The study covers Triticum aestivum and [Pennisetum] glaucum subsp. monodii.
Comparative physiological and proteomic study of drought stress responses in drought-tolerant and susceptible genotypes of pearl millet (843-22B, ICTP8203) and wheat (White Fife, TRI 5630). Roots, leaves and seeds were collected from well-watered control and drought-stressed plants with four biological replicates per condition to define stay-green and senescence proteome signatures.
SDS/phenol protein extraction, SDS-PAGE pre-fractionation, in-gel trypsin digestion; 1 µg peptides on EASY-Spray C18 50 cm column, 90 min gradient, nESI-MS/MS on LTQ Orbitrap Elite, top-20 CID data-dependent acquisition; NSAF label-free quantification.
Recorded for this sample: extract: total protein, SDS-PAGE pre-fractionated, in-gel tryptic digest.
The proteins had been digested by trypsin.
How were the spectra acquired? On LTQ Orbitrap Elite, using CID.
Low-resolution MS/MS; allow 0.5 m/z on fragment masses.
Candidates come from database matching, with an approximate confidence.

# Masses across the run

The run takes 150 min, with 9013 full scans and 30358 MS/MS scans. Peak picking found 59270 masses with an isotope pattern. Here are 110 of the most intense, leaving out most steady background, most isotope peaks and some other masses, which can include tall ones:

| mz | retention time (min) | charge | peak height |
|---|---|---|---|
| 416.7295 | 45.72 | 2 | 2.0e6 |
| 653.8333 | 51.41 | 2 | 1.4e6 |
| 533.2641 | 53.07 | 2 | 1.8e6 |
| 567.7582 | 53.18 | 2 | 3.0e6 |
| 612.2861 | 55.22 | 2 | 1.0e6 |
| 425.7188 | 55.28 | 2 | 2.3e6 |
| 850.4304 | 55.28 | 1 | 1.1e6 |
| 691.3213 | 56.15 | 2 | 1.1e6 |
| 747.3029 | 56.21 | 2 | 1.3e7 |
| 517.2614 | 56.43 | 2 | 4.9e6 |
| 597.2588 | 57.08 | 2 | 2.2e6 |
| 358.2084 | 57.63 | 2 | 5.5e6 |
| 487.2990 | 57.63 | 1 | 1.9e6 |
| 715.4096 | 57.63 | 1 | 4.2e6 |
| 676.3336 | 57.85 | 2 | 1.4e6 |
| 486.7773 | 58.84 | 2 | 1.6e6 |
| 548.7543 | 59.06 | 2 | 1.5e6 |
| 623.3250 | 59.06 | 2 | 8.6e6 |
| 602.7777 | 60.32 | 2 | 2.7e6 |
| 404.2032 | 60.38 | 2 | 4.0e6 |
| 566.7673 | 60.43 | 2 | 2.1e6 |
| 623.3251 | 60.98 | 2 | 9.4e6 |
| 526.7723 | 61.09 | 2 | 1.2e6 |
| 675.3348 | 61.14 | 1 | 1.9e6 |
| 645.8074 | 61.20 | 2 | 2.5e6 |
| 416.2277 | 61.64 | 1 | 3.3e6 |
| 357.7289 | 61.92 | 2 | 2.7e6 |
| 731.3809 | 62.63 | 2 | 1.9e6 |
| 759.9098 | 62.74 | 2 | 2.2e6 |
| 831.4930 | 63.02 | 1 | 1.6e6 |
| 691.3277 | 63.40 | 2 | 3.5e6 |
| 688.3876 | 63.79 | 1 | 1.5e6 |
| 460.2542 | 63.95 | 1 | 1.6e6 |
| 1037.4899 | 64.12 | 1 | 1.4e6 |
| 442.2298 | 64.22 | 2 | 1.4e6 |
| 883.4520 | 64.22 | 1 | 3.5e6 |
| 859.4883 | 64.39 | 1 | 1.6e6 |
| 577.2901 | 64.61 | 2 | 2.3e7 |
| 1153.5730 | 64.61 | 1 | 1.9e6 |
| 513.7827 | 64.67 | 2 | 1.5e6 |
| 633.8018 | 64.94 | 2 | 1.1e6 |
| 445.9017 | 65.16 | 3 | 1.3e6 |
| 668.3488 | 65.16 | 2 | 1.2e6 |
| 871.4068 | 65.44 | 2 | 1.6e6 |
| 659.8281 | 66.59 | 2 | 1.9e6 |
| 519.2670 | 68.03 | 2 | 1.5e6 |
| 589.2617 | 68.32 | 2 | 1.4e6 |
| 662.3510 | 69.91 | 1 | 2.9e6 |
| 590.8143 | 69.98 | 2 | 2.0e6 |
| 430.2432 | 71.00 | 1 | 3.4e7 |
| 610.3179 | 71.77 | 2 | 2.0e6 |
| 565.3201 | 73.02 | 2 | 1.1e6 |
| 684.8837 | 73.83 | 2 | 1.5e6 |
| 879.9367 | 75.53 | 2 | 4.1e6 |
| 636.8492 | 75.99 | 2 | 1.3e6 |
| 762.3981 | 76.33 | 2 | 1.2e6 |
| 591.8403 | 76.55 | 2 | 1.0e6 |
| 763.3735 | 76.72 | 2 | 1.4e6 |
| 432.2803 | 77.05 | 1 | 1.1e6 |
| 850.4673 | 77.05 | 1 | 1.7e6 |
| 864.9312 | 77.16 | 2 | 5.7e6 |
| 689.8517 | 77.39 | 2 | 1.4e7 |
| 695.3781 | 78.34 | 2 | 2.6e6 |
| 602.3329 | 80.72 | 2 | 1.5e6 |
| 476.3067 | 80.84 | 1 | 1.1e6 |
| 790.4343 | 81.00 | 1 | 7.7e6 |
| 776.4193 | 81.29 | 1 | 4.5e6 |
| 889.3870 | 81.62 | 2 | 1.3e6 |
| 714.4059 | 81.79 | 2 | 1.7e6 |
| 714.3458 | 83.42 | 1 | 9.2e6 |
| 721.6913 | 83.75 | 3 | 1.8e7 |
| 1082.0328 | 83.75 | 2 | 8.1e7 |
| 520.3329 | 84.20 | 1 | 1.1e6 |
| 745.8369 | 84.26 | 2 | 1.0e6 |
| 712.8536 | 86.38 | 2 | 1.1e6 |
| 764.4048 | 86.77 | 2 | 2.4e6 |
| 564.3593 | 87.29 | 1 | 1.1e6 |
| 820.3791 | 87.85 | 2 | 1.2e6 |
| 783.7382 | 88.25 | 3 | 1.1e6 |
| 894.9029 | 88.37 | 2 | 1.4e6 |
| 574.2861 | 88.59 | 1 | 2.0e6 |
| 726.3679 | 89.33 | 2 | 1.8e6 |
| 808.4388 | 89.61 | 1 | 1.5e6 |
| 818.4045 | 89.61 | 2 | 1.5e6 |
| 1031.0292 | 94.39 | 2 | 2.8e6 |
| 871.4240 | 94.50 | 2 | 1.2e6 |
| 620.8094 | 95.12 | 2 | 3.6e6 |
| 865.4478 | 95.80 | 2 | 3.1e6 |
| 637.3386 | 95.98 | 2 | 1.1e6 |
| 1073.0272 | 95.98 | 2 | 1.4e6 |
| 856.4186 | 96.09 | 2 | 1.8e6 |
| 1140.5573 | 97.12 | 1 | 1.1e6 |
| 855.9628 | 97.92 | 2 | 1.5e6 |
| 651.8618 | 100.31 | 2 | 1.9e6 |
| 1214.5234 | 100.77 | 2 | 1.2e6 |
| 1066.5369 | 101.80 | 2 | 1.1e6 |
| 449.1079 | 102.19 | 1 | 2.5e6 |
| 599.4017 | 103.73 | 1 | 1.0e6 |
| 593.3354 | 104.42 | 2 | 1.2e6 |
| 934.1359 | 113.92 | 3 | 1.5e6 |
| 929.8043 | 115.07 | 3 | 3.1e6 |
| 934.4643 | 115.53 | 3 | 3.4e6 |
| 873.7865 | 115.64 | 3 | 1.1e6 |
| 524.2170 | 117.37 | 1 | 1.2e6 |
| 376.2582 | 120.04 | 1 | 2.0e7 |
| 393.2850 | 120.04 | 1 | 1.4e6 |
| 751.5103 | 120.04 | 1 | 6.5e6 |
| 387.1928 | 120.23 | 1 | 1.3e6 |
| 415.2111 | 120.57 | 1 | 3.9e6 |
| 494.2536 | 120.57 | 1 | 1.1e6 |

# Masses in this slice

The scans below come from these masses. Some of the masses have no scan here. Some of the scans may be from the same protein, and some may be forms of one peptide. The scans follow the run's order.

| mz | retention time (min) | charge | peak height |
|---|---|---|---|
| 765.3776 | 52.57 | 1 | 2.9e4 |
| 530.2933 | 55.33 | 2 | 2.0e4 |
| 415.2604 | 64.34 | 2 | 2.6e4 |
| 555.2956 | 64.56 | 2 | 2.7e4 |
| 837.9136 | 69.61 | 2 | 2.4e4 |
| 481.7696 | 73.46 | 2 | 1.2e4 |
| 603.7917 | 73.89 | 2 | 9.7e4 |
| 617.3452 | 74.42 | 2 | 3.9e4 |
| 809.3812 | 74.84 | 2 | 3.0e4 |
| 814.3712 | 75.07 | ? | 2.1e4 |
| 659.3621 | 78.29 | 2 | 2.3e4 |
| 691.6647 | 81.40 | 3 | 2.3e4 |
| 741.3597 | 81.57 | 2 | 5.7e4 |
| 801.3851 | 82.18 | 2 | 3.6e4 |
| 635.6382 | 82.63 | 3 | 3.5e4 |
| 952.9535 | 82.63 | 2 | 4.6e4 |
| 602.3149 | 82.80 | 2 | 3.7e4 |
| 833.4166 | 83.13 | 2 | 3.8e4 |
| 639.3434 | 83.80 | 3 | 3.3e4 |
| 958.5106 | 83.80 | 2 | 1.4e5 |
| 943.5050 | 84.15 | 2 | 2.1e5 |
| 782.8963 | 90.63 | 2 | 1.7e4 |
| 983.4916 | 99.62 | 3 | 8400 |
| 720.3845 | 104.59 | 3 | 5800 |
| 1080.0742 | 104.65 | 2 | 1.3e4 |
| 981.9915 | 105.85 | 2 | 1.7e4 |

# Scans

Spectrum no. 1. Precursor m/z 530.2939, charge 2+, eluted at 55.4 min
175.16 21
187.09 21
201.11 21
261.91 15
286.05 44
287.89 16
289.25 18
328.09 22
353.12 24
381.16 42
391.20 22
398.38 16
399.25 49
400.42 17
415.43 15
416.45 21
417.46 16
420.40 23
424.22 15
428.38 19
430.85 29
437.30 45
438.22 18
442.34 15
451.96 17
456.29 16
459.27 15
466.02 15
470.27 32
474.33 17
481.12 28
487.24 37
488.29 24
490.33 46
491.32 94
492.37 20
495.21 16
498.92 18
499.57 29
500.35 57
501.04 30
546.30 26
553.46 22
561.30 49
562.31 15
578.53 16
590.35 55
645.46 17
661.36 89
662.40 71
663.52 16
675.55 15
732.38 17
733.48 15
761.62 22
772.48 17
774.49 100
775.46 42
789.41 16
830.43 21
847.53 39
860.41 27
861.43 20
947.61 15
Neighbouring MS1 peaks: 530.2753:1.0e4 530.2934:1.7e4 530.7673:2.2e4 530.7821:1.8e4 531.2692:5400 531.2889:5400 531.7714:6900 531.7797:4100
What each peak is: 175.16 [y1 +R], 391.20 [y3 +ES], 490.33 [y4 +V], 561.30 [y5 +A], 732.38 [y6 +K(carb)], 847.53 [y7 +D], 328.09 [b3 +VLD], 830.43 [y7-NH3], 553.46 [b5-NH3], 562.31 [y5 isotope]
Proposed peptide: VLDK(carb)AVESR
Posterior probability: 90%
Other contenders: none found

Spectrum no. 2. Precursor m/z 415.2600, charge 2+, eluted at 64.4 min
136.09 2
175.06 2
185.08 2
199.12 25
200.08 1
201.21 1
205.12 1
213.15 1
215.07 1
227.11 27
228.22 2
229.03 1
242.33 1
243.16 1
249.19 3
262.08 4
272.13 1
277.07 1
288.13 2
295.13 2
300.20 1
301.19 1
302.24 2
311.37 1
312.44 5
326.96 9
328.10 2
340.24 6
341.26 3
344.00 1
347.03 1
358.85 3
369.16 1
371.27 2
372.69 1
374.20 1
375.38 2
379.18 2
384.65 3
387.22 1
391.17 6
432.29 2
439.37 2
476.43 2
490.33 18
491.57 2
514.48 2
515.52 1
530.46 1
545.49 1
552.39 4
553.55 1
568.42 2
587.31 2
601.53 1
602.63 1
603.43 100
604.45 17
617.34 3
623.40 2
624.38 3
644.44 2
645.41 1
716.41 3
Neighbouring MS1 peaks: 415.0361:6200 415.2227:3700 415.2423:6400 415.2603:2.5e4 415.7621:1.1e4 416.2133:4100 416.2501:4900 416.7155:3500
What each peak is: 262.08 [y2 +SR], 391.17 [y3 +E], 490.33 [y4 +V], 603.43 [y5 +L], 302.24 [y5²⁺], 716.41 [y6 +L], 358.85 [y6²⁺], 227.11 [b2 +LL], 340.24 [b3 +L], 199.12 [a2], 604.45 [y5 isotope]
Proposed peptide: LLLVESR
Posterior probability: 30%
Other contenders: LILVESR [30%]; ILLVESR [30%]

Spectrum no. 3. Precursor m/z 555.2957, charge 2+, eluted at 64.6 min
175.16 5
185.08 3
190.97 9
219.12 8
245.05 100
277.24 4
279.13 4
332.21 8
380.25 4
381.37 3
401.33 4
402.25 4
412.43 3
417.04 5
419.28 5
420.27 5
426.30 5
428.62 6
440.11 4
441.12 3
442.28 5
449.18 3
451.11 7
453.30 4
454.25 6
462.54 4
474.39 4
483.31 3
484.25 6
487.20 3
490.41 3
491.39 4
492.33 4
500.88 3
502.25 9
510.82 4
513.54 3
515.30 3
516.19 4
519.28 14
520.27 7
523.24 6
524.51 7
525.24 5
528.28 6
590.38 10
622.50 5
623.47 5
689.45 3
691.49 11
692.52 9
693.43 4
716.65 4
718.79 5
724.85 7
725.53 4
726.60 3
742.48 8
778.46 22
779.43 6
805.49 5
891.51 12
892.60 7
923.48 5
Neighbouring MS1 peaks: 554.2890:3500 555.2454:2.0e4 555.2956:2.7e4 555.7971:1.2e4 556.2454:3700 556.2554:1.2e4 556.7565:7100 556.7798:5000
What each peak is: 519.28 [y5], 590.38 [y6 +A], 691.49 [y7 +T], 778.46 [y8 +S], 891.51 [y9 +L], 219.12 [b2 +AF], 332.21 [b3 +L], 419.28 [b4 +S], 401.33 [b4-H2O], 492.33 [a5], 502.25 [b5-H2O or y5-NH3], 779.43 [y8 isotope], 892.60 [y9 isotope]
Proposed peptide: AFLSTADSAVK
Posterior probability: 85%
Other contenders: none of these [15%]

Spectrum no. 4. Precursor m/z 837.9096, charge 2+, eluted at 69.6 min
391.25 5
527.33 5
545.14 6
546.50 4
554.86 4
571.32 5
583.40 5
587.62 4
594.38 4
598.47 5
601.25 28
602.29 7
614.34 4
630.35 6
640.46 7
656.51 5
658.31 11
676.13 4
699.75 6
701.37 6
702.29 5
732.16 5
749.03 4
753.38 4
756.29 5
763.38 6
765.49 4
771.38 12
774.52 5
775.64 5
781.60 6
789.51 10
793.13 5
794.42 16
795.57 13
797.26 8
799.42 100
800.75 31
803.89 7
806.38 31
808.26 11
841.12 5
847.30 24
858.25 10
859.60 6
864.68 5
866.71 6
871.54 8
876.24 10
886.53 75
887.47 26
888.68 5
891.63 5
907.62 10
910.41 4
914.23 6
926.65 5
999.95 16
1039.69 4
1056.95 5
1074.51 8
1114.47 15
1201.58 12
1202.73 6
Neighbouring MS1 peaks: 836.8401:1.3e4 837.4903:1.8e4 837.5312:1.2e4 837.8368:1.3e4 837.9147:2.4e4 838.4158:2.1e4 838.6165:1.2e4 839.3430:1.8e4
What each peak is: 391.25 [y3 +SER], 601.25 [y5 +PL], 799.42 [y7 +PT], 886.53 [y8 +S], 1114.47 [y10 +DL], 1201.58 [y11 +S], 676.13 [b7], 789.51 [b8 +L], 876.24 [b9 +S], 1074.51 [b11 +PT], 583.40 [y5-H2O], 658.31 [b7-H2O], 771.38 [b8-H2O], 858.25 [b9-H2O], 602.29 [y5 isotope], 887.47 [y8 isotope], 1202.73 [y11 isotope]
Proposed peptide: LSGSESDLSPTPLSER
Posterior probability: 99%
Other contenders: none found

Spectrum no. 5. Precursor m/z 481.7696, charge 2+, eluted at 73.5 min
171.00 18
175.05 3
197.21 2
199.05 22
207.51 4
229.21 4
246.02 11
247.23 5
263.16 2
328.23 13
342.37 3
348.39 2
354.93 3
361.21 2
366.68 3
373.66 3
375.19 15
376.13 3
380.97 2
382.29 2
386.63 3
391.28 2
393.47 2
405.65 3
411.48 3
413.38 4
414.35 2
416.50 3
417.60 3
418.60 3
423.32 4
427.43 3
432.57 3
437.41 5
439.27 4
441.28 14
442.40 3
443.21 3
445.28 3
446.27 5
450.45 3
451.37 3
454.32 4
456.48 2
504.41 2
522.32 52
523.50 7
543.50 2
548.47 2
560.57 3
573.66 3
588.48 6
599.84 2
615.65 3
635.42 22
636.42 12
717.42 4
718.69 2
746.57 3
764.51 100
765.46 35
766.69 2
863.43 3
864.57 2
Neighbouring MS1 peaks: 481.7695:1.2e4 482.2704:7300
What each peak is: 375.19 [y3 +LSR], 522.32 [y4 +F], 635.42 [y5 +L], 764.51 [y6 +E], 199.05 [b2 +TP], 328.23 [b3 +E], 441.28 [b4 +L], 588.48 [b5 +F], 504.41 [y4-H2O], 423.32 [b4-H2O], 171.00 [a2], 376.13 [y3 isotope], 442.40 [b4 isotope], 523.50 [y4 isotope], 636.42 [y5 isotope], 765.46 [y6 isotope]
Proposed peptide: TPELFLSR
Posterior probability: 99%
Other contenders: none found

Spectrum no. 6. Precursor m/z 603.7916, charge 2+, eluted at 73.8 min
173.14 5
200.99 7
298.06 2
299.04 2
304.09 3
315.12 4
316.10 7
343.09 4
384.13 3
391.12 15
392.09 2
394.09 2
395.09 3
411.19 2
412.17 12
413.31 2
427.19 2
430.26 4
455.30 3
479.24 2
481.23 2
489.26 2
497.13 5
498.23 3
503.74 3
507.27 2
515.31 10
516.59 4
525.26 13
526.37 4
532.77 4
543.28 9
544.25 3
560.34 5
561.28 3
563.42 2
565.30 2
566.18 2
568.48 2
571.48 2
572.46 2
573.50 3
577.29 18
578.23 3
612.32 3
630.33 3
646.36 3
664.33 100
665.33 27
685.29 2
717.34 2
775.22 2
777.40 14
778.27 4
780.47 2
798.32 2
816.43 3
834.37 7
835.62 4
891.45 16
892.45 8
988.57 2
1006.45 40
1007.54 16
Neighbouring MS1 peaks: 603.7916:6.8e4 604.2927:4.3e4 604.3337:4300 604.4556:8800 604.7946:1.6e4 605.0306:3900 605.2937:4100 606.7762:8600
What each peak is: 304.09 [y2 +ER], 391.12 [y3 +S], 577.29 [y4 +W], 664.33 [y5 +S], 777.40 [y6 +I], 834.37 [y7 +G], 891.45 [y8 +G], 1006.45 [y9 +D], 503.74 [y9²⁺], 200.99 [b2 +SL], 316.10 [b3 +D], 430.26 [b5 +GG], 543.28 [b6 +I], 630.33 [b7 +S], 646.36 [y5-H2O], 298.06 [b3-H2O], 412.17 [b5-H2O], 525.26 [b6-H2O], 612.32 [b7-H2O], 798.32 [b8-H2O], 173.14 [a2], 515.31 [a6], 392.09 [y3 isotope], 413.31 [b5-H2O isotope], 526.37 [b6-H2O isotope], 544.25 [b6 isotope], 578.23 [y4 isotope], 665.33 [y5 isotope], 778.27 [y6 isotope], 892.45 [y8 isotope], 1007.54 [y9 isotope]
Proposed peptide: SLDGGISWSER
Posterior probability: 99%
Other contenders: none found

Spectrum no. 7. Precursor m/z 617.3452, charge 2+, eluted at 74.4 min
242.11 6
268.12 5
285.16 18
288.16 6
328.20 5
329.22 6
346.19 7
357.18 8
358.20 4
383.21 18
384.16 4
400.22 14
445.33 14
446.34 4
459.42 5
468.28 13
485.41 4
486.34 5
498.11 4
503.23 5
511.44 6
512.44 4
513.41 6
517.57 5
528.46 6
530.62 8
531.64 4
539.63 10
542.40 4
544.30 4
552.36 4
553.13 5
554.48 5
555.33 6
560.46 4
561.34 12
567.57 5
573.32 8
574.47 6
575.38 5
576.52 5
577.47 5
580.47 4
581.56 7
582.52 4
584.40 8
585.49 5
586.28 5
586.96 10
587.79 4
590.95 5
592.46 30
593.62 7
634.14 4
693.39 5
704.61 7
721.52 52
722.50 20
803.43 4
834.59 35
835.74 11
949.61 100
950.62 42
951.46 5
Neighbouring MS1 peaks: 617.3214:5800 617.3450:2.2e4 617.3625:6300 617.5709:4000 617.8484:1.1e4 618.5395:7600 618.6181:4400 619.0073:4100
What each peak is: 346.19 [y3 +QAK], 445.33 [y4 +V], 592.46 [y5 +F], 721.52 [y6 +E], 834.59 [y7 +I], 949.61 [y8 +D], 285.16 [b2 +LK(carb)], 400.22 [b3 +D], 513.41 [b4 +I], 329.22 [y3-NH3], 268.12 [b2-NH3], 383.21 [b3-NH3], 485.41 [a4], 384.16 [b3-NH3 isotope], 446.34 [y4 isotope], 593.62 [y5 isotope], 722.50 [y6 isotope], 835.74 [y7 isotope], 950.62 [y8 isotope]
Proposed peptide: LK(carb)DIEFVQAK
Posterior probability: 85%
Other contenders: none of these [15%]

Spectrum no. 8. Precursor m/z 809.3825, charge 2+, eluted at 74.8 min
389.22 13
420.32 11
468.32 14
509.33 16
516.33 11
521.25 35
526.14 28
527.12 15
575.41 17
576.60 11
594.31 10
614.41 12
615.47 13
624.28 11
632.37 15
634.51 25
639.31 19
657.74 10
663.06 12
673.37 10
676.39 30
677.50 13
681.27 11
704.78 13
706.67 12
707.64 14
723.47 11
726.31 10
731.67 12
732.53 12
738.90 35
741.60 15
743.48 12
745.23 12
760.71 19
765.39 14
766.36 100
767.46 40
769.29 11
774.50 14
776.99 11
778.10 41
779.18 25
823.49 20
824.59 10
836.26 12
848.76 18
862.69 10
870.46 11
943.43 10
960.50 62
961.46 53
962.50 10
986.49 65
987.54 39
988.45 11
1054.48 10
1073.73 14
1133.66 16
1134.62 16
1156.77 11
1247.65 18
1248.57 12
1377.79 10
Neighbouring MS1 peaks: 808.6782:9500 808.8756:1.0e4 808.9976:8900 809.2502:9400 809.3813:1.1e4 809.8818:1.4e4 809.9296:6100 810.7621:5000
What each peak is: 389.22 [y3 +ITR], 575.41 [y5 +DA], 676.39 [y6 +T], 823.49 [y7 +M(ox)], 986.49 [y8 +Y], 1133.66 [y9 +F], 1247.65 [y10 +N], 632.37 [b6], 468.32 [b5-NH3], 614.41 [b6-H2O], 677.50 [y6 isotope], 824.59 [y7 isotope], 987.54 [y8 isotope], 1248.57 [y10 isotope]
Proposed peptide: AAVENFYM(ox)TDAITR
Posterior probability: 99%
Other contenders: none found

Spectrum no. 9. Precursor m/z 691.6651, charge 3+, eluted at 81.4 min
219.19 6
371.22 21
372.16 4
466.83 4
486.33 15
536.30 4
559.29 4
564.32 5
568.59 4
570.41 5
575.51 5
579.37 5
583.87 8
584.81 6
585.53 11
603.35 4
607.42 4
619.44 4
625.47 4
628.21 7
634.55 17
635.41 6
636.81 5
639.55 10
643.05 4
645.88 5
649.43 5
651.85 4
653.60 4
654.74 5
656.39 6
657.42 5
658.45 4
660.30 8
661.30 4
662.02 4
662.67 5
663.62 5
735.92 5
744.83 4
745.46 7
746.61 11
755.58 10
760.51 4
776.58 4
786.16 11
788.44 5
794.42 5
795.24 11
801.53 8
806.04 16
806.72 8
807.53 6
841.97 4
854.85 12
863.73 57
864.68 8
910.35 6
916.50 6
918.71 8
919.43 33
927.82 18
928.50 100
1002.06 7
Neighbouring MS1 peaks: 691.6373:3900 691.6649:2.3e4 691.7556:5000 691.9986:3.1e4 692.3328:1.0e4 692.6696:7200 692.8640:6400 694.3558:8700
What each peak is: 371.22 [y3 +PVR], 486.33 [y4 +D], 585.53 [y5 +V], 801.53 [y7 +DT], 916.50 [y8 +D], 583.87 [y10²⁺ +HI], 634.55 [y11²⁺ +T], 755.58 [y13²⁺ +EI], 806.04 [y14²⁺ +T], 863.73 [y15²⁺ +D], 927.82 [y16²⁺ +E], 219.19 [b2 +AF], 564.32 [b5 +EDT], 579.37 [b10²⁺], 794.42 [b14²⁺], 746.61 [y13-H2O²⁺], 788.44 [b7-H2O], 854.85 [y15-H2O²⁺ or y15-NH3²⁺], 919.43 [y16-H2O²⁺ or y16-NH3²⁺], 372.16 [y3 isotope]
Proposed peptide: AFEDTEITHIDDTVDPVR
Posterior probability: 99%
Other contenders: none found

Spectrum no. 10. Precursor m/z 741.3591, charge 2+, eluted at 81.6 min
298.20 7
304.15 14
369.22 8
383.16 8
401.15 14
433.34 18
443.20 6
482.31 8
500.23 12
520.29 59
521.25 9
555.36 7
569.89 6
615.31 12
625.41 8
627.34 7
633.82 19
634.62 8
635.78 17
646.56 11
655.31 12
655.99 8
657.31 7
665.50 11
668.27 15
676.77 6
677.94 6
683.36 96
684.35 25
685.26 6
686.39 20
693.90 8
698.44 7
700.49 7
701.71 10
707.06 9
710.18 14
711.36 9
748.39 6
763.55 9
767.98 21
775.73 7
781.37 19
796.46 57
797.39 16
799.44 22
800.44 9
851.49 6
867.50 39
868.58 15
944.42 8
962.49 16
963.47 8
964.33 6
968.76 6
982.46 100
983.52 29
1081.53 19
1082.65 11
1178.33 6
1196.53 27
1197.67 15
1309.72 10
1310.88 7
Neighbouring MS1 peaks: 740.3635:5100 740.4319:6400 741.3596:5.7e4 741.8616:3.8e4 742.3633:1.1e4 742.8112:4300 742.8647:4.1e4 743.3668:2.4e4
What each peak is: 304.15 [y2 +ER], 433.34 [y3 +E], 520.29 [y4 +S], 683.36 [y5 +Y], 796.46 [y6 +L], 867.50 [y7 +A], 982.46 [y8 +D], 1081.53 [y9 +V], 1196.53 [y10 +D], 1309.72 [y11 +L], 655.31 [y11²⁺], 401.15 [b4], 500.23 [b5 +V], 615.31 [b6 +D], 686.39 [b7 +A], 799.44 [b8 +L], 962.49 [b9 +Y], 383.16 [b4-H2O], 482.31 [b5-H2O], 668.27 [b7-H2O], 781.37 [b8-H2O], 944.42 [b9-H2O], 521.25 [y4 isotope], 684.35 [y5 isotope], 797.39 [y6 isotope], 800.44 [b8 isotope], 868.58 [y7 isotope], 963.47 [b9 isotope], 983.52 [y8 isotope], 1082.65 [y9 isotope], 1197.67 [y10 isotope], 1310.88 [y11 isotope]
Proposed peptide: TALDVDALYSEER
Posterior probability: 99%
Other contenders: none found

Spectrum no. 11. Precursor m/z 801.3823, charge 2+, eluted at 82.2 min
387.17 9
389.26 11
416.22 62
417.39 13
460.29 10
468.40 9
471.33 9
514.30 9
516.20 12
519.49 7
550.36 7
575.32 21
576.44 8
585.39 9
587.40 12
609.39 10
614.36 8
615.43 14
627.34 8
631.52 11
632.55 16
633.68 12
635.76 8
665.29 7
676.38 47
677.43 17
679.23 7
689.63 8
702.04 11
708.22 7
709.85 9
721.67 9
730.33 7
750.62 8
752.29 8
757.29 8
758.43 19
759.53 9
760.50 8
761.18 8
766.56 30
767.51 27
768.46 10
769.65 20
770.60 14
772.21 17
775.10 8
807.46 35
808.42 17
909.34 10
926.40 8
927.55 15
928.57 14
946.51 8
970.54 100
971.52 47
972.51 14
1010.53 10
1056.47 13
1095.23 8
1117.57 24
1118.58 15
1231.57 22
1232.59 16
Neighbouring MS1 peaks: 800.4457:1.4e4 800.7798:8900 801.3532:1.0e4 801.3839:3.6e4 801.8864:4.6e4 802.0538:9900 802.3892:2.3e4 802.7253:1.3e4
Compared with scan 8, the neutral mass is about 16.00 Da lighter. Recurring here: scan 8's y3, y5 and y6. Shifted by that mass: that scan's y7 to 807.46, y8 to 970.54, y9 to 1117.57, y10 to 1231.57.
What each peak is: 389.26 [y3 +ITR], 460.29 [y4 +A], 575.32 [y5 +D], 676.38 [y6 +T], 807.46 [y7 +M], 970.54 [y8 +Y], 1117.57 [y9 +F], 1231.57 [y10 +N], 730.33 [y12²⁺ +VE], 926.40 [b8], 550.36 [y9-H2O²⁺], 614.36 [b6-H2O], 909.34 [b8-NH3], 1010.53 [b9-NH3], 576.44 [y5 isotope], 677.43 [y6 isotope], 808.42 [y7 isotope], 971.52 [y8 isotope], 1118.58 [y9 isotope], 1232.59 [y10 isotope]
Proposed peptide: AAVENFYMTDAITR
Posterior probability: 99%
Other contenders: none found

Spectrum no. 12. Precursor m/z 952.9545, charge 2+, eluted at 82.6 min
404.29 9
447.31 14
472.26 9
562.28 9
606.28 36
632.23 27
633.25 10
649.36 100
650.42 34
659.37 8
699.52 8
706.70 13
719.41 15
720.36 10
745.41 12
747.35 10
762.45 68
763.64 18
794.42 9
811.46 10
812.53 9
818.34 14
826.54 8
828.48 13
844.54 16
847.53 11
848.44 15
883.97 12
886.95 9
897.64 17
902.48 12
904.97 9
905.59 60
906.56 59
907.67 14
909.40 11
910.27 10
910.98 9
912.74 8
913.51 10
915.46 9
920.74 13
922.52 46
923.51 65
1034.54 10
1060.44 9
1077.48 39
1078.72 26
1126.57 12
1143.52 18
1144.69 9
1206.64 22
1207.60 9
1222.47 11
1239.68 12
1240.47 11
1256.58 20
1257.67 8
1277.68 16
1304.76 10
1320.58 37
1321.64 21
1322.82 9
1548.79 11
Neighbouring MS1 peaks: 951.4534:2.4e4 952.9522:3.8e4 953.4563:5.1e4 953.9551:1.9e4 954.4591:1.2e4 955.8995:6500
What each peak is: 447.31 [y3 +K(carb)TR], 562.28 [y4 +D], 649.36 [y5 +S], 762.45 [y6 +I], 1077.48 [y8 +EW], 1206.64 [y9 +E], 1320.58 [y10 +N], 1548.79 [y12 +DI], 472.26 [b4], 699.52 [b6 +IN], 828.48 [b7 +E], 1143.52 [b9 +EW], 1256.58 [b10 +I], 745.41 [y6-NH3], 811.46 [b7-NH3], 1126.57 [b9-NH3], 650.42 [y5 isotope], 763.64 [y6 isotope], 1144.69 [b9 isotope], 1207.60 [y9 isotope], 1257.67 [b10 isotope], 1321.64 [y10 isotope]
Proposed peptide: LNEDINEEWISDK(carb)TR
Posterior probability: 90%
Other contenders: none found

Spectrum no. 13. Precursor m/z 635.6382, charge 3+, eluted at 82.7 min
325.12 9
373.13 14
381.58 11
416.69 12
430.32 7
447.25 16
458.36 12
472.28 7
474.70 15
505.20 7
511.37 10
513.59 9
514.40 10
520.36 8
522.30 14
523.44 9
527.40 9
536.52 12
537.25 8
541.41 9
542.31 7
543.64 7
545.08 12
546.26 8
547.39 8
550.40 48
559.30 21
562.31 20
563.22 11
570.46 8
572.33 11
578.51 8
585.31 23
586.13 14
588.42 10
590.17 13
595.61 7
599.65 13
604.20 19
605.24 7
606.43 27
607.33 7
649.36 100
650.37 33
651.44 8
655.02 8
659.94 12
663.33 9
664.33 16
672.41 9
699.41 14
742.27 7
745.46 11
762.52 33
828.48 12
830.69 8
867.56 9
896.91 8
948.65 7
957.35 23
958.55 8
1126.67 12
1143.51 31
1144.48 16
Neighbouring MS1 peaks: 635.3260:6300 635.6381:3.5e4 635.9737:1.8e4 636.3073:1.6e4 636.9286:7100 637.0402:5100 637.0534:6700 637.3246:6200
Same neutral mass as scan 12, at another charge and at about the same time. Recurring here: that scan's b4, b6, b7, b9, y3, y4, y5 and y6.
What each peak is: 447.25 [y3 +K(carb)TR], 562.31 [y4 +D], 649.36 [y5 +S], 762.52 [y6 +I], 948.65 [y7 +W], 474.70 [y7²⁺], 896.91 [y14²⁺], 472.28 [b4], 585.31 [b5 +I], 699.41 [b6 +N], 828.48 [b7 +E], 957.35 [b8 +E], 1143.51 [b9 +W], 572.33 [b9²⁺], 672.41 [b11²⁺ +IS], 430.32 [y3-NH3], 663.33 [b11-H2O²⁺], 650.37 [y5 isotope], 958.55 [b8 isotope], 1144.48 [b9 isotope]
Proposed peptide: LNEDINEEWISDK(carb)TR
Posterior probability: 90%
Other contenders: none found

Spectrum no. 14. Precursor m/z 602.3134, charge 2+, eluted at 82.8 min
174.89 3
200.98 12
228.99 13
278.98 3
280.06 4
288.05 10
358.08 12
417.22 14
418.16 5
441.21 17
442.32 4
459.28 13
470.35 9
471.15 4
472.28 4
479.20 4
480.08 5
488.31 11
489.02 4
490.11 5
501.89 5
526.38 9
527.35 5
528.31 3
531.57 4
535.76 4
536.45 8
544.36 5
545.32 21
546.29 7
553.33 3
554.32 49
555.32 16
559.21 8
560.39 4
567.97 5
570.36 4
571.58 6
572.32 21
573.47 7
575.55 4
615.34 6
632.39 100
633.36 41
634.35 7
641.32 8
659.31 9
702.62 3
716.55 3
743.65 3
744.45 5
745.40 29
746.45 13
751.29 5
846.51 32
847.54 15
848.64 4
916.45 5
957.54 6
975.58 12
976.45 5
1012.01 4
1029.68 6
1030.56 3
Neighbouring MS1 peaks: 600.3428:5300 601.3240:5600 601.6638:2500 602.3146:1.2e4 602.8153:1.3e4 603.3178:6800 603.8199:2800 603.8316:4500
What each peak is: 288.05 [y2 +LR], 417.22 [y3 +E], 545.32 [y4 +Q], 632.39 [y5 +S], 745.40 [y6 +I], 846.51 [y7 +T], 975.58 [y8 +E], 488.31 [y8²⁺], 228.99 [b2 +DL], 358.08 [b3 +E], 459.28 [b4 +T], 572.32 [b5 +I], 659.31 [b6 +S], 916.45 [b8 +QE], 615.34 [y5-NH3], 957.54 [y8-H2O], 441.21 [b4-H2O], 554.32 [b5-H2O], 641.32 [b6-H2O], 200.98 [a2], 418.16 [y3 isotope], 442.32 [b4-H2O isotope], 546.29 [y4 isotope], 555.32 [b5-H2O isotope], 573.47 [b5 isotope], 633.36 [y5 isotope], 746.45 [y6 isotope], 847.54 [y7 isotope], 976.45 [y8 isotope]
Proposed peptide: DLETISQELR
Posterior probability: 99%
Other contenders: none found

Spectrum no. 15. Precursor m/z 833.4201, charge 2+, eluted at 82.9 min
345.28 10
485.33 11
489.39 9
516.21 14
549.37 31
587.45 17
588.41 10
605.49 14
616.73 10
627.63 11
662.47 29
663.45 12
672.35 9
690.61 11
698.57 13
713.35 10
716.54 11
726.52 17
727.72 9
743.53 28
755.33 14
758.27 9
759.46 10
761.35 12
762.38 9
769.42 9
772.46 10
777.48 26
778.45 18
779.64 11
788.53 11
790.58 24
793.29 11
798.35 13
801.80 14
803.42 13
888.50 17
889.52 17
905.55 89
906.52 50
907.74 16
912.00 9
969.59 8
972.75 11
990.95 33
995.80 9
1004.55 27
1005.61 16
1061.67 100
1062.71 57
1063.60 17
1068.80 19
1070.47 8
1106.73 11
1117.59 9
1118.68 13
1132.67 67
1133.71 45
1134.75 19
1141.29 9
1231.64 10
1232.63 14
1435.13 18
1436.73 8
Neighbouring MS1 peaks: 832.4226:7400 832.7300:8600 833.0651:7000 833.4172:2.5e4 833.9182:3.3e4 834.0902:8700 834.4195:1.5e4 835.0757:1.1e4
What each peak is: 345.28 [y3 +LGR], 549.37 [y5 +GM(ox)], 777.48 [y7 +DL], 905.55 [y8 +Q], 1061.67 [y10 +GV], 1132.67 [y11 +A], 1231.64 [y12 +V], 605.49 [b6], 761.35 [b8 +GV], 889.52 [b9 +Q], 1117.59 [b11 +DL], 759.46 [y7-H2O], 888.50 [y8-NH3], 587.45 [b6-H2O], 743.53 [b8-H2O], 662.47 [y6 or b7], 1004.55 [y9 or b10], 906.52 [y8 isotope], 1062.71 [y10 isotope], 1133.71 [y11 isotope]
Proposed peptide: FASEVAGVQDLGM(ox)LGR
Posterior probability: 99%
Other contenders: none found

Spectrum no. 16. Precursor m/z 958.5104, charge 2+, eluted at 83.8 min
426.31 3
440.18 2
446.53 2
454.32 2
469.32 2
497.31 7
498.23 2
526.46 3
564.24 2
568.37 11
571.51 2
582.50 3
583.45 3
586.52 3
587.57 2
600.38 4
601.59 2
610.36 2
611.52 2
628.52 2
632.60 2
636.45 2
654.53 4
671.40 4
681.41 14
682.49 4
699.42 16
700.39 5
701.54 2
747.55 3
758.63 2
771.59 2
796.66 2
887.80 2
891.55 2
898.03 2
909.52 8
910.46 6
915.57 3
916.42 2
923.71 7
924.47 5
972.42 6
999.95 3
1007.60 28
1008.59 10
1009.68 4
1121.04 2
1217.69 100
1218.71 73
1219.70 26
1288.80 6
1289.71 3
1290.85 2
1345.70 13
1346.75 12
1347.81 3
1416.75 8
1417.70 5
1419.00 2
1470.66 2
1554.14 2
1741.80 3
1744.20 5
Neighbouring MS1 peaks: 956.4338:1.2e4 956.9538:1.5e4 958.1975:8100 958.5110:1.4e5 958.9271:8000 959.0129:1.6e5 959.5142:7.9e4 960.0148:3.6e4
What each peak is: 747.55 [y7], 910.46 [y8 +Y], 1007.60 [y9 +P], 1217.69 [y11 +PL], 1288.80 [y12 +A], 1345.70 [y13 +G], 1416.75 [y14 +A], 699.42 [b8], 909.52 [b10 +PL], 1741.80 [b18], 610.36 [b7-H2O], 681.41 [b8-H2O], 891.55 [b10-H2O], 600.38 [a7], 671.40 [a8], 682.49 [b8-H2O isotope], 700.39 [b8 isotope], 1008.59 [y9 isotope], 1218.71 [y11 isotope], 1289.71 [y12 isotope], 1346.75 [y13 isotope], 1417.70 [y14 isotope]
Proposed peptide: ALSEVAGAPLPYDSVTAVR
Posterior probability: 99%
Other contenders: none found

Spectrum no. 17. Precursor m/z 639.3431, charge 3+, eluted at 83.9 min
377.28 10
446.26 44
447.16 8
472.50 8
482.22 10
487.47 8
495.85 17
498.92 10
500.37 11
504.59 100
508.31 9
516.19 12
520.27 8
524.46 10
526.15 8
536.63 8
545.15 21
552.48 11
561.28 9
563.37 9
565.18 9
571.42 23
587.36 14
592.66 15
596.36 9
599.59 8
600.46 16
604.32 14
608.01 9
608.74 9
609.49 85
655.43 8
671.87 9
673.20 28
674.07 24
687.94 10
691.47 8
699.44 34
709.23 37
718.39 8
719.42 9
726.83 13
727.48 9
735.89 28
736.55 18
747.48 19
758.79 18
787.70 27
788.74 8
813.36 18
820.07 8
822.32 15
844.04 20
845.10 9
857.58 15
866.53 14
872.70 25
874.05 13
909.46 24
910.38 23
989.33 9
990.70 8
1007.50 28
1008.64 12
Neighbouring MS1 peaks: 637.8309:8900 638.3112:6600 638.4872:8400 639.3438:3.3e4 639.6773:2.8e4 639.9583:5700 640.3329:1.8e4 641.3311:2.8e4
The same neutral mass as scan 16, in a different charge state and at about the same time. The peaks in common include scan 16's b8, b10, y7 and y9.
What each peak is: 446.26 [y4], 545.15 [y5 +V], 747.48 [y7 +DS], 1007.50 [y9 +PY], 504.59 [y9²⁺], 609.49 [y11²⁺ +PL], 709.23 [y14²⁺ +AGA], 866.53 [y17²⁺ +SEV], 500.37 [b5], 571.42 [b6 +A], 699.44 [b8 +GA], 909.46 [b10 +PL], 735.89 [b15²⁺], 482.22 [b5-H2O], 447.16 [y4 isotope], 1008.64 [y9 isotope]
Proposed peptide: ALSEVAGAPLPYDSVTAVR
Posterior probability: 99%
Other contenders: none found

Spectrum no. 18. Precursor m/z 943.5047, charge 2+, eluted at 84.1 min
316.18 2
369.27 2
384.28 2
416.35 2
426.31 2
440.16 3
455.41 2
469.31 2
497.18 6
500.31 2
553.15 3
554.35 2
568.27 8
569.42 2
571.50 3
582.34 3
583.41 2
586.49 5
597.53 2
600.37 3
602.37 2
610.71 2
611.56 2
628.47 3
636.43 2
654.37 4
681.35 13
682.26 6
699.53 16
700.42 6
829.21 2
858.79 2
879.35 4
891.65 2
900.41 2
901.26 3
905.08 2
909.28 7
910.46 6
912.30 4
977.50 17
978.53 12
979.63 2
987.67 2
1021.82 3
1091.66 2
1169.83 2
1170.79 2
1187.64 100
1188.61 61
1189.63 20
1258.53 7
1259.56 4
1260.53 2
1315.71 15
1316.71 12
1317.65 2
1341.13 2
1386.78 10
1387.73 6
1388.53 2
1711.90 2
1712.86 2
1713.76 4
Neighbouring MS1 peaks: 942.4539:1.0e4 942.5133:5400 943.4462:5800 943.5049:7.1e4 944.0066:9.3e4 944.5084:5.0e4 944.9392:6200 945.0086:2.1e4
What each peak is: 416.35 [y4], 602.37 [y6 +SV], 977.50 [y9 +PYD], 1187.64 [y11 +PL], 1258.53 [y12 +A], 1315.71 [y13 +G], 1386.78 [y14 +A], 571.50 [b6], 628.47 [b7 +G], 1711.90 [b18], 497.18 [y5-H2O], 553.15 [b6-H2O], 681.35 [b8-H2O], 600.37 [a7], 699.53 [b8 or y7-H2O], 682.26 [b8-H2O isotope], 978.53 [y9 isotope], 1188.61 [y11 isotope], 1259.56 [y12 isotope], 1316.71 [y13 isotope], 1387.73 [y14 isotope], 1712.86 [b18 isotope]
Proposed peptide: ALSEVAGAPLPYDSVAAVR
Posterior probability: 99%
Other contenders: none found

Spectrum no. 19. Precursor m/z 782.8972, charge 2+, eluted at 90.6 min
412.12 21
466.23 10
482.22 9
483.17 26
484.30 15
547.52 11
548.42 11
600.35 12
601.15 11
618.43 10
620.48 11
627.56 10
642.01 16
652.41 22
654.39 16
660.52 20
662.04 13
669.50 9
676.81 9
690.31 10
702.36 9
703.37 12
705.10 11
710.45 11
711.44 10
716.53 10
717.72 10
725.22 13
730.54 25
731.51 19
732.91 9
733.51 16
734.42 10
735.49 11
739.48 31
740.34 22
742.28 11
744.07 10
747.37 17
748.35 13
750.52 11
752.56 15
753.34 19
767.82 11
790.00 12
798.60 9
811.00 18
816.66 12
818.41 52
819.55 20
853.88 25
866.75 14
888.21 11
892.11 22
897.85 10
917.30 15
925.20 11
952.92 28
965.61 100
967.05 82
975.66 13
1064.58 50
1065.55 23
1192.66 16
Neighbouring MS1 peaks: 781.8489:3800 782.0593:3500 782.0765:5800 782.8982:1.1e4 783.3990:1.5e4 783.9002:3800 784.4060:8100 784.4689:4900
What each peak is: 547.52 [y5], 660.52 [y6 +I], 818.41 [y8 +SA], 965.61 [y9 +F], 1064.58 [y10 +V], 1192.66 [y12 +GA], 600.35 [b6], 747.37 [b7 +F], 412.12 [b4-H2O], 483.17 [b5-H2O], 819.55 [y8 isotope], 1065.55 [y10 isotope]
Proposed peptide: EDQGAVFSAIETVAK
Posterior probability: 99%
Other contenders: none found

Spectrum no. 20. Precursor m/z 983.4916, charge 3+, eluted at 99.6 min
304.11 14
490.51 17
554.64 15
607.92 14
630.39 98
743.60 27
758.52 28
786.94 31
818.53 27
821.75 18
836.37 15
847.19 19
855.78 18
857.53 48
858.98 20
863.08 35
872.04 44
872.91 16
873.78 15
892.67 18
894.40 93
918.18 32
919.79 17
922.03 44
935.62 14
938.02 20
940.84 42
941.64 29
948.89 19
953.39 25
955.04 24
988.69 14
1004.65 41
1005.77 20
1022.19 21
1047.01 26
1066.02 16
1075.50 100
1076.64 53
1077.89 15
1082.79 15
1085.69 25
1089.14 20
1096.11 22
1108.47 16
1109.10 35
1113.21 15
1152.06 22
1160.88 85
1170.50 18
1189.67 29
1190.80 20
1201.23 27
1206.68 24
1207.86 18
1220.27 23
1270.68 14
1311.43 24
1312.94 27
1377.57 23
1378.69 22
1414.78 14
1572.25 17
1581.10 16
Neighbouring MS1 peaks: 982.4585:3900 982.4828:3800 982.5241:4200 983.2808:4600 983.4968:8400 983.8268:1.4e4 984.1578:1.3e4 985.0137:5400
What each peak is: 304.11 [y2 +ER], 630.39 [y5 +PND], 743.60 [y6 +L], 857.53 [y7 +N], 1004.65 [y8 +F], 1075.50 [y9 +A], 872.04 [y15²⁺], 1108.47 [y20²⁺], 935.62 [b8], 1206.68 [b11 +GDV], 1047.01 [b19²⁺], 821.75 [b15-H2O²⁺], 863.08 [y15-H2O²⁺ or y23-H2O³⁺], 1189.67 [y21²⁺ or b11-NH3], 1005.77 [y8 isotope], 1076.64 [y9 isotope], 1207.86 [b11 isotope]
Proposed peptide: VMNLLYNSGDVK(carb)GPQTIAFNLPNDER
Posterior probability: 40%
Other contenders: none of these [60%]

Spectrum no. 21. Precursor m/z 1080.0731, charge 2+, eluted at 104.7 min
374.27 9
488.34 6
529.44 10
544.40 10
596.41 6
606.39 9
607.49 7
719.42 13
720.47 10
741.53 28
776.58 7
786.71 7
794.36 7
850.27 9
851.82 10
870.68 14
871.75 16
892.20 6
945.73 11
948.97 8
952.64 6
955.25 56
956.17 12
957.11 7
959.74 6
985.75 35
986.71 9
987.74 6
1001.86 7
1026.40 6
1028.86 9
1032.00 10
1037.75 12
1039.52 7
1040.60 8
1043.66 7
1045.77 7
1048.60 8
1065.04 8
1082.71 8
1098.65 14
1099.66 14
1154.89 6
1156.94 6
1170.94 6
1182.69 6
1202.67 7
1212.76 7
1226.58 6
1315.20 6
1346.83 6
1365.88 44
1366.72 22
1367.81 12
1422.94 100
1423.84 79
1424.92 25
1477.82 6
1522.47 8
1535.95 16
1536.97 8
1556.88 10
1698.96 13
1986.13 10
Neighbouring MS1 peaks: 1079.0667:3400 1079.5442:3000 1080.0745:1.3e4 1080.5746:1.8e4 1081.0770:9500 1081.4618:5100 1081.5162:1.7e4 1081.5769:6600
What each peak is: 529.44 [y4], 741.53 [y6 +PD], 870.68 [y7 +E], 985.75 [y8 +D], 1098.65 [y9 +L], 1365.88 [y12 +PGL], 1422.94 [y13 +G], 1535.95 [y14 +I], 1698.96 [y15 +Y], 850.27 [y15²⁺], 955.25 [y17²⁺ +PI], 794.36 [b7], 606.39 [b5-H2O], 719.42 [b6-H2O], 776.58 [b7-H2O], 1043.66 [b10-H2O], 596.41 [a5], 986.71 [y8 isotope], 1366.72 [y12 isotope], 1423.84 [y13 isotope], 1536.97 [y14 isotope]
Proposed peptide: SYPIYIGPGLLDEPDLLQR
Posterior probability: 99%
Other contenders: none found

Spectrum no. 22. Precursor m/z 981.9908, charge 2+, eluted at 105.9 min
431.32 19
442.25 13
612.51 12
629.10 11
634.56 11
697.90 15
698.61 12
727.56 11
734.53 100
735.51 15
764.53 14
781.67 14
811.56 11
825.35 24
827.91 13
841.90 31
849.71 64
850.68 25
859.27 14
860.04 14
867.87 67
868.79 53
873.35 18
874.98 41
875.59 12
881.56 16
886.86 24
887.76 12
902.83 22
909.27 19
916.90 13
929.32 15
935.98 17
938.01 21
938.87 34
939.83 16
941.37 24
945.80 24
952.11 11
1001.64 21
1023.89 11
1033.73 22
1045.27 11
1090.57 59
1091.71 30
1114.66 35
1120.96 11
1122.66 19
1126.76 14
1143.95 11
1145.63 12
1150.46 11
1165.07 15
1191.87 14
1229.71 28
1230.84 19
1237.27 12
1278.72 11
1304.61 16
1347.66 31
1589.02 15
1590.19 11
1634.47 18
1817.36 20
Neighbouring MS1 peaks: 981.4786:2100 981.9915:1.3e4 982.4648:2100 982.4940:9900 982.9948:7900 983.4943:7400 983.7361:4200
What each peak is: 734.53 [y6], 849.71 [y7 +D], 1033.73 [y9 +AL], 1090.57 [y10 +G], 1191.87 [y11 +T], 867.87 [y16²⁺], 1001.64 [b10], 1114.66 [b11 +L], 1229.71 [b12 +D], 1589.02 [b15 +PYV], 735.51 [y6 isotope], 850.68 [y7 isotope], 1091.71 [y10 isotope], 1230.84 [b12 isotope], 1590.19 [b15 isotope]
Proposed peptide: DLPSMDLTGALDPYVEVK
Posterior probability: 90%
Other contenders: DLPTMDVTGALDPYVEVK [5%]

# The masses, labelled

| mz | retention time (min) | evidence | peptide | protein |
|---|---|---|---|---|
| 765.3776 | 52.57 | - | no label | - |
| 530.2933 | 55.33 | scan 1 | VLDK(carb)AVESR | 3-dehydroquinate synthase, chloroplastic (A0A3B6LRA1) |
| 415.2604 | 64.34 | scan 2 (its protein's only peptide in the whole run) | LLLVESR (I or L uncertain) | non-specific serine/threonine protein kinase (A0A9R1E8W2) (rests on one peptide) |
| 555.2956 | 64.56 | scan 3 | AFLSTADSAVK | Nudix hydrolase domain-containing protein (A0A3B6PS82) |
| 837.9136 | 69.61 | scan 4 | LSGSESDLSPTPLSER | Uncharacterized protein (A0A3B6NRN4) |
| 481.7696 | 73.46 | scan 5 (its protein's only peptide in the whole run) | TPELFLSR | ABC transporter domain-containing protein (A0A3B6KGS7) (rests on one peptide) |
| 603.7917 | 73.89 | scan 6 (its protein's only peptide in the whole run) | SLDGGISWSER | Sialidase domain-containing protein (A0A9R1J1L6) (rests on one peptide) |
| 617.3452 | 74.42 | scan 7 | LK(carb)DIEFVQAK | Obg-like ATPase 1 (A0A9R1G1T7) |
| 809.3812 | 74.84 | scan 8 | AAVENFYM(ox)TDAITR | NADH dehydrogenase [ubiquinone] iron-sulfur protein 1, mitochondrial (A0A3B6HYA0) |
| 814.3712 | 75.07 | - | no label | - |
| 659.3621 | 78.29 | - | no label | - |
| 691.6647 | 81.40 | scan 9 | AFEDTEITHIDDTVDPVR | Obg-like ATPase 1 (A0A9R1G1T7) |
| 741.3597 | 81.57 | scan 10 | TALDVDALYSEER | Uncharacterized protein (A0A3B6NRN4) |
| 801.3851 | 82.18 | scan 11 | AAVENFYMTDAITR | NADH dehydrogenase [ubiquinone] iron-sulfur protein 1, mitochondrial (A0A3B6HYA0) |
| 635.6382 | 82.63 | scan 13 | LNEDINEEWISDK(carb)TR | NADH dehydrogenase [ubiquinone] iron-sulfur protein 1, mitochondrial (A0A3B6HYA0) |
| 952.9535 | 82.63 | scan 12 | LNEDINEEWISDK(carb)TR | NADH dehydrogenase [ubiquinone] iron-sulfur protein 1, mitochondrial (A0A3B6HYA0) |
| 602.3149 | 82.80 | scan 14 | DLETISQELR | Obg-like ATPase 1 (A0A9R1G1T7) |
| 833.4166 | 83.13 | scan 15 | FASEVAGVQDLGM(ox)LGR | NADH dehydrogenase [ubiquinone] iron-sulfur protein 1, mitochondrial (A0A3B6HYA0) |
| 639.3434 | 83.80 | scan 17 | ALSEVAGAPLPYDSVTAVR | a variant or close relative of NADH dehydrogenase [ubiquinone] iron-sulfur protein 1, mitochondrial (A0A3B6HYA0) |
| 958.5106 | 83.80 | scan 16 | ALSEVAGAPLPYDSVTAVR | a variant or close relative of NADH dehydrogenase [ubiquinone] iron-sulfur protein 1, mitochondrial (A0A3B6HYA0) |
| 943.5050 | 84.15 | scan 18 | ALSEVAGAPLPYDSVAAVR | NADH dehydrogenase [ubiquinone] iron-sulfur protein 1, mitochondrial (A0A3B6HYA0) |
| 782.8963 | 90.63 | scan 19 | EDQGAVFSAIETVAK | a variant or close relative of NADH dehydrogenase [ubiquinone] iron-sulfur protein 1, mitochondrial (A0A3B6HYA0) |
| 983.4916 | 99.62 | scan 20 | VMNLLYNSGDVK(carb)GPQTIAFNLPNDER (only a guess) | Nudix hydrolase domain-containing protein (A0A3B6PS82), if the peptide is right |
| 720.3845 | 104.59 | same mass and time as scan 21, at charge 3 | SYPIYIGPGLLDEPDLLQR | 3-dehydroquinate synthase, chloroplastic (A0A3B6LRA1) |
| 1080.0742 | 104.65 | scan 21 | SYPIYIGPGLLDEPDLLQR | 3-dehydroquinate synthase, chloroplastic (A0A3B6LRA1) |
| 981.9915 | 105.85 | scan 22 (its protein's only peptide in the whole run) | DLPSMDLTGALDPYVEVK | C2 domain-containing protein (A0A3B6DNA8) (rests on one peptide) |

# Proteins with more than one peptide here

- Scans 1 and 21: 2 peptides of 3-dehydroquinate synthase, chloroplastic (LOC123112886, A0A3B6LRA1, Triticum aestivum). These scans cover residues 90-108 and 164-172 of its 443 residues.
- Scans 4 and 10: 2 peptides of Uncharacterized protein (A0A3B6NRN4, Triticum aestivum). These scans cover residues 61-76 and 450-462 of its 540 residues.
- Scans 7, 9 and 14: 3 peptides of Obg-like ATPase 1 (CFC21_049348, A0A9R1G1T7, Triticum aestivum). These scans cover residues 128-165 of its 394 residues.
- Scans 8, 11, 12, 13, 15, 16, 17, 18 and 19: 6 peptides of NADH dehydrogenase [ubiquinone] iron-sulfur protein 1, mitochondrial (LOC123087095, A0A3B6HYA0, Triticum aestivum) or of its close relatives.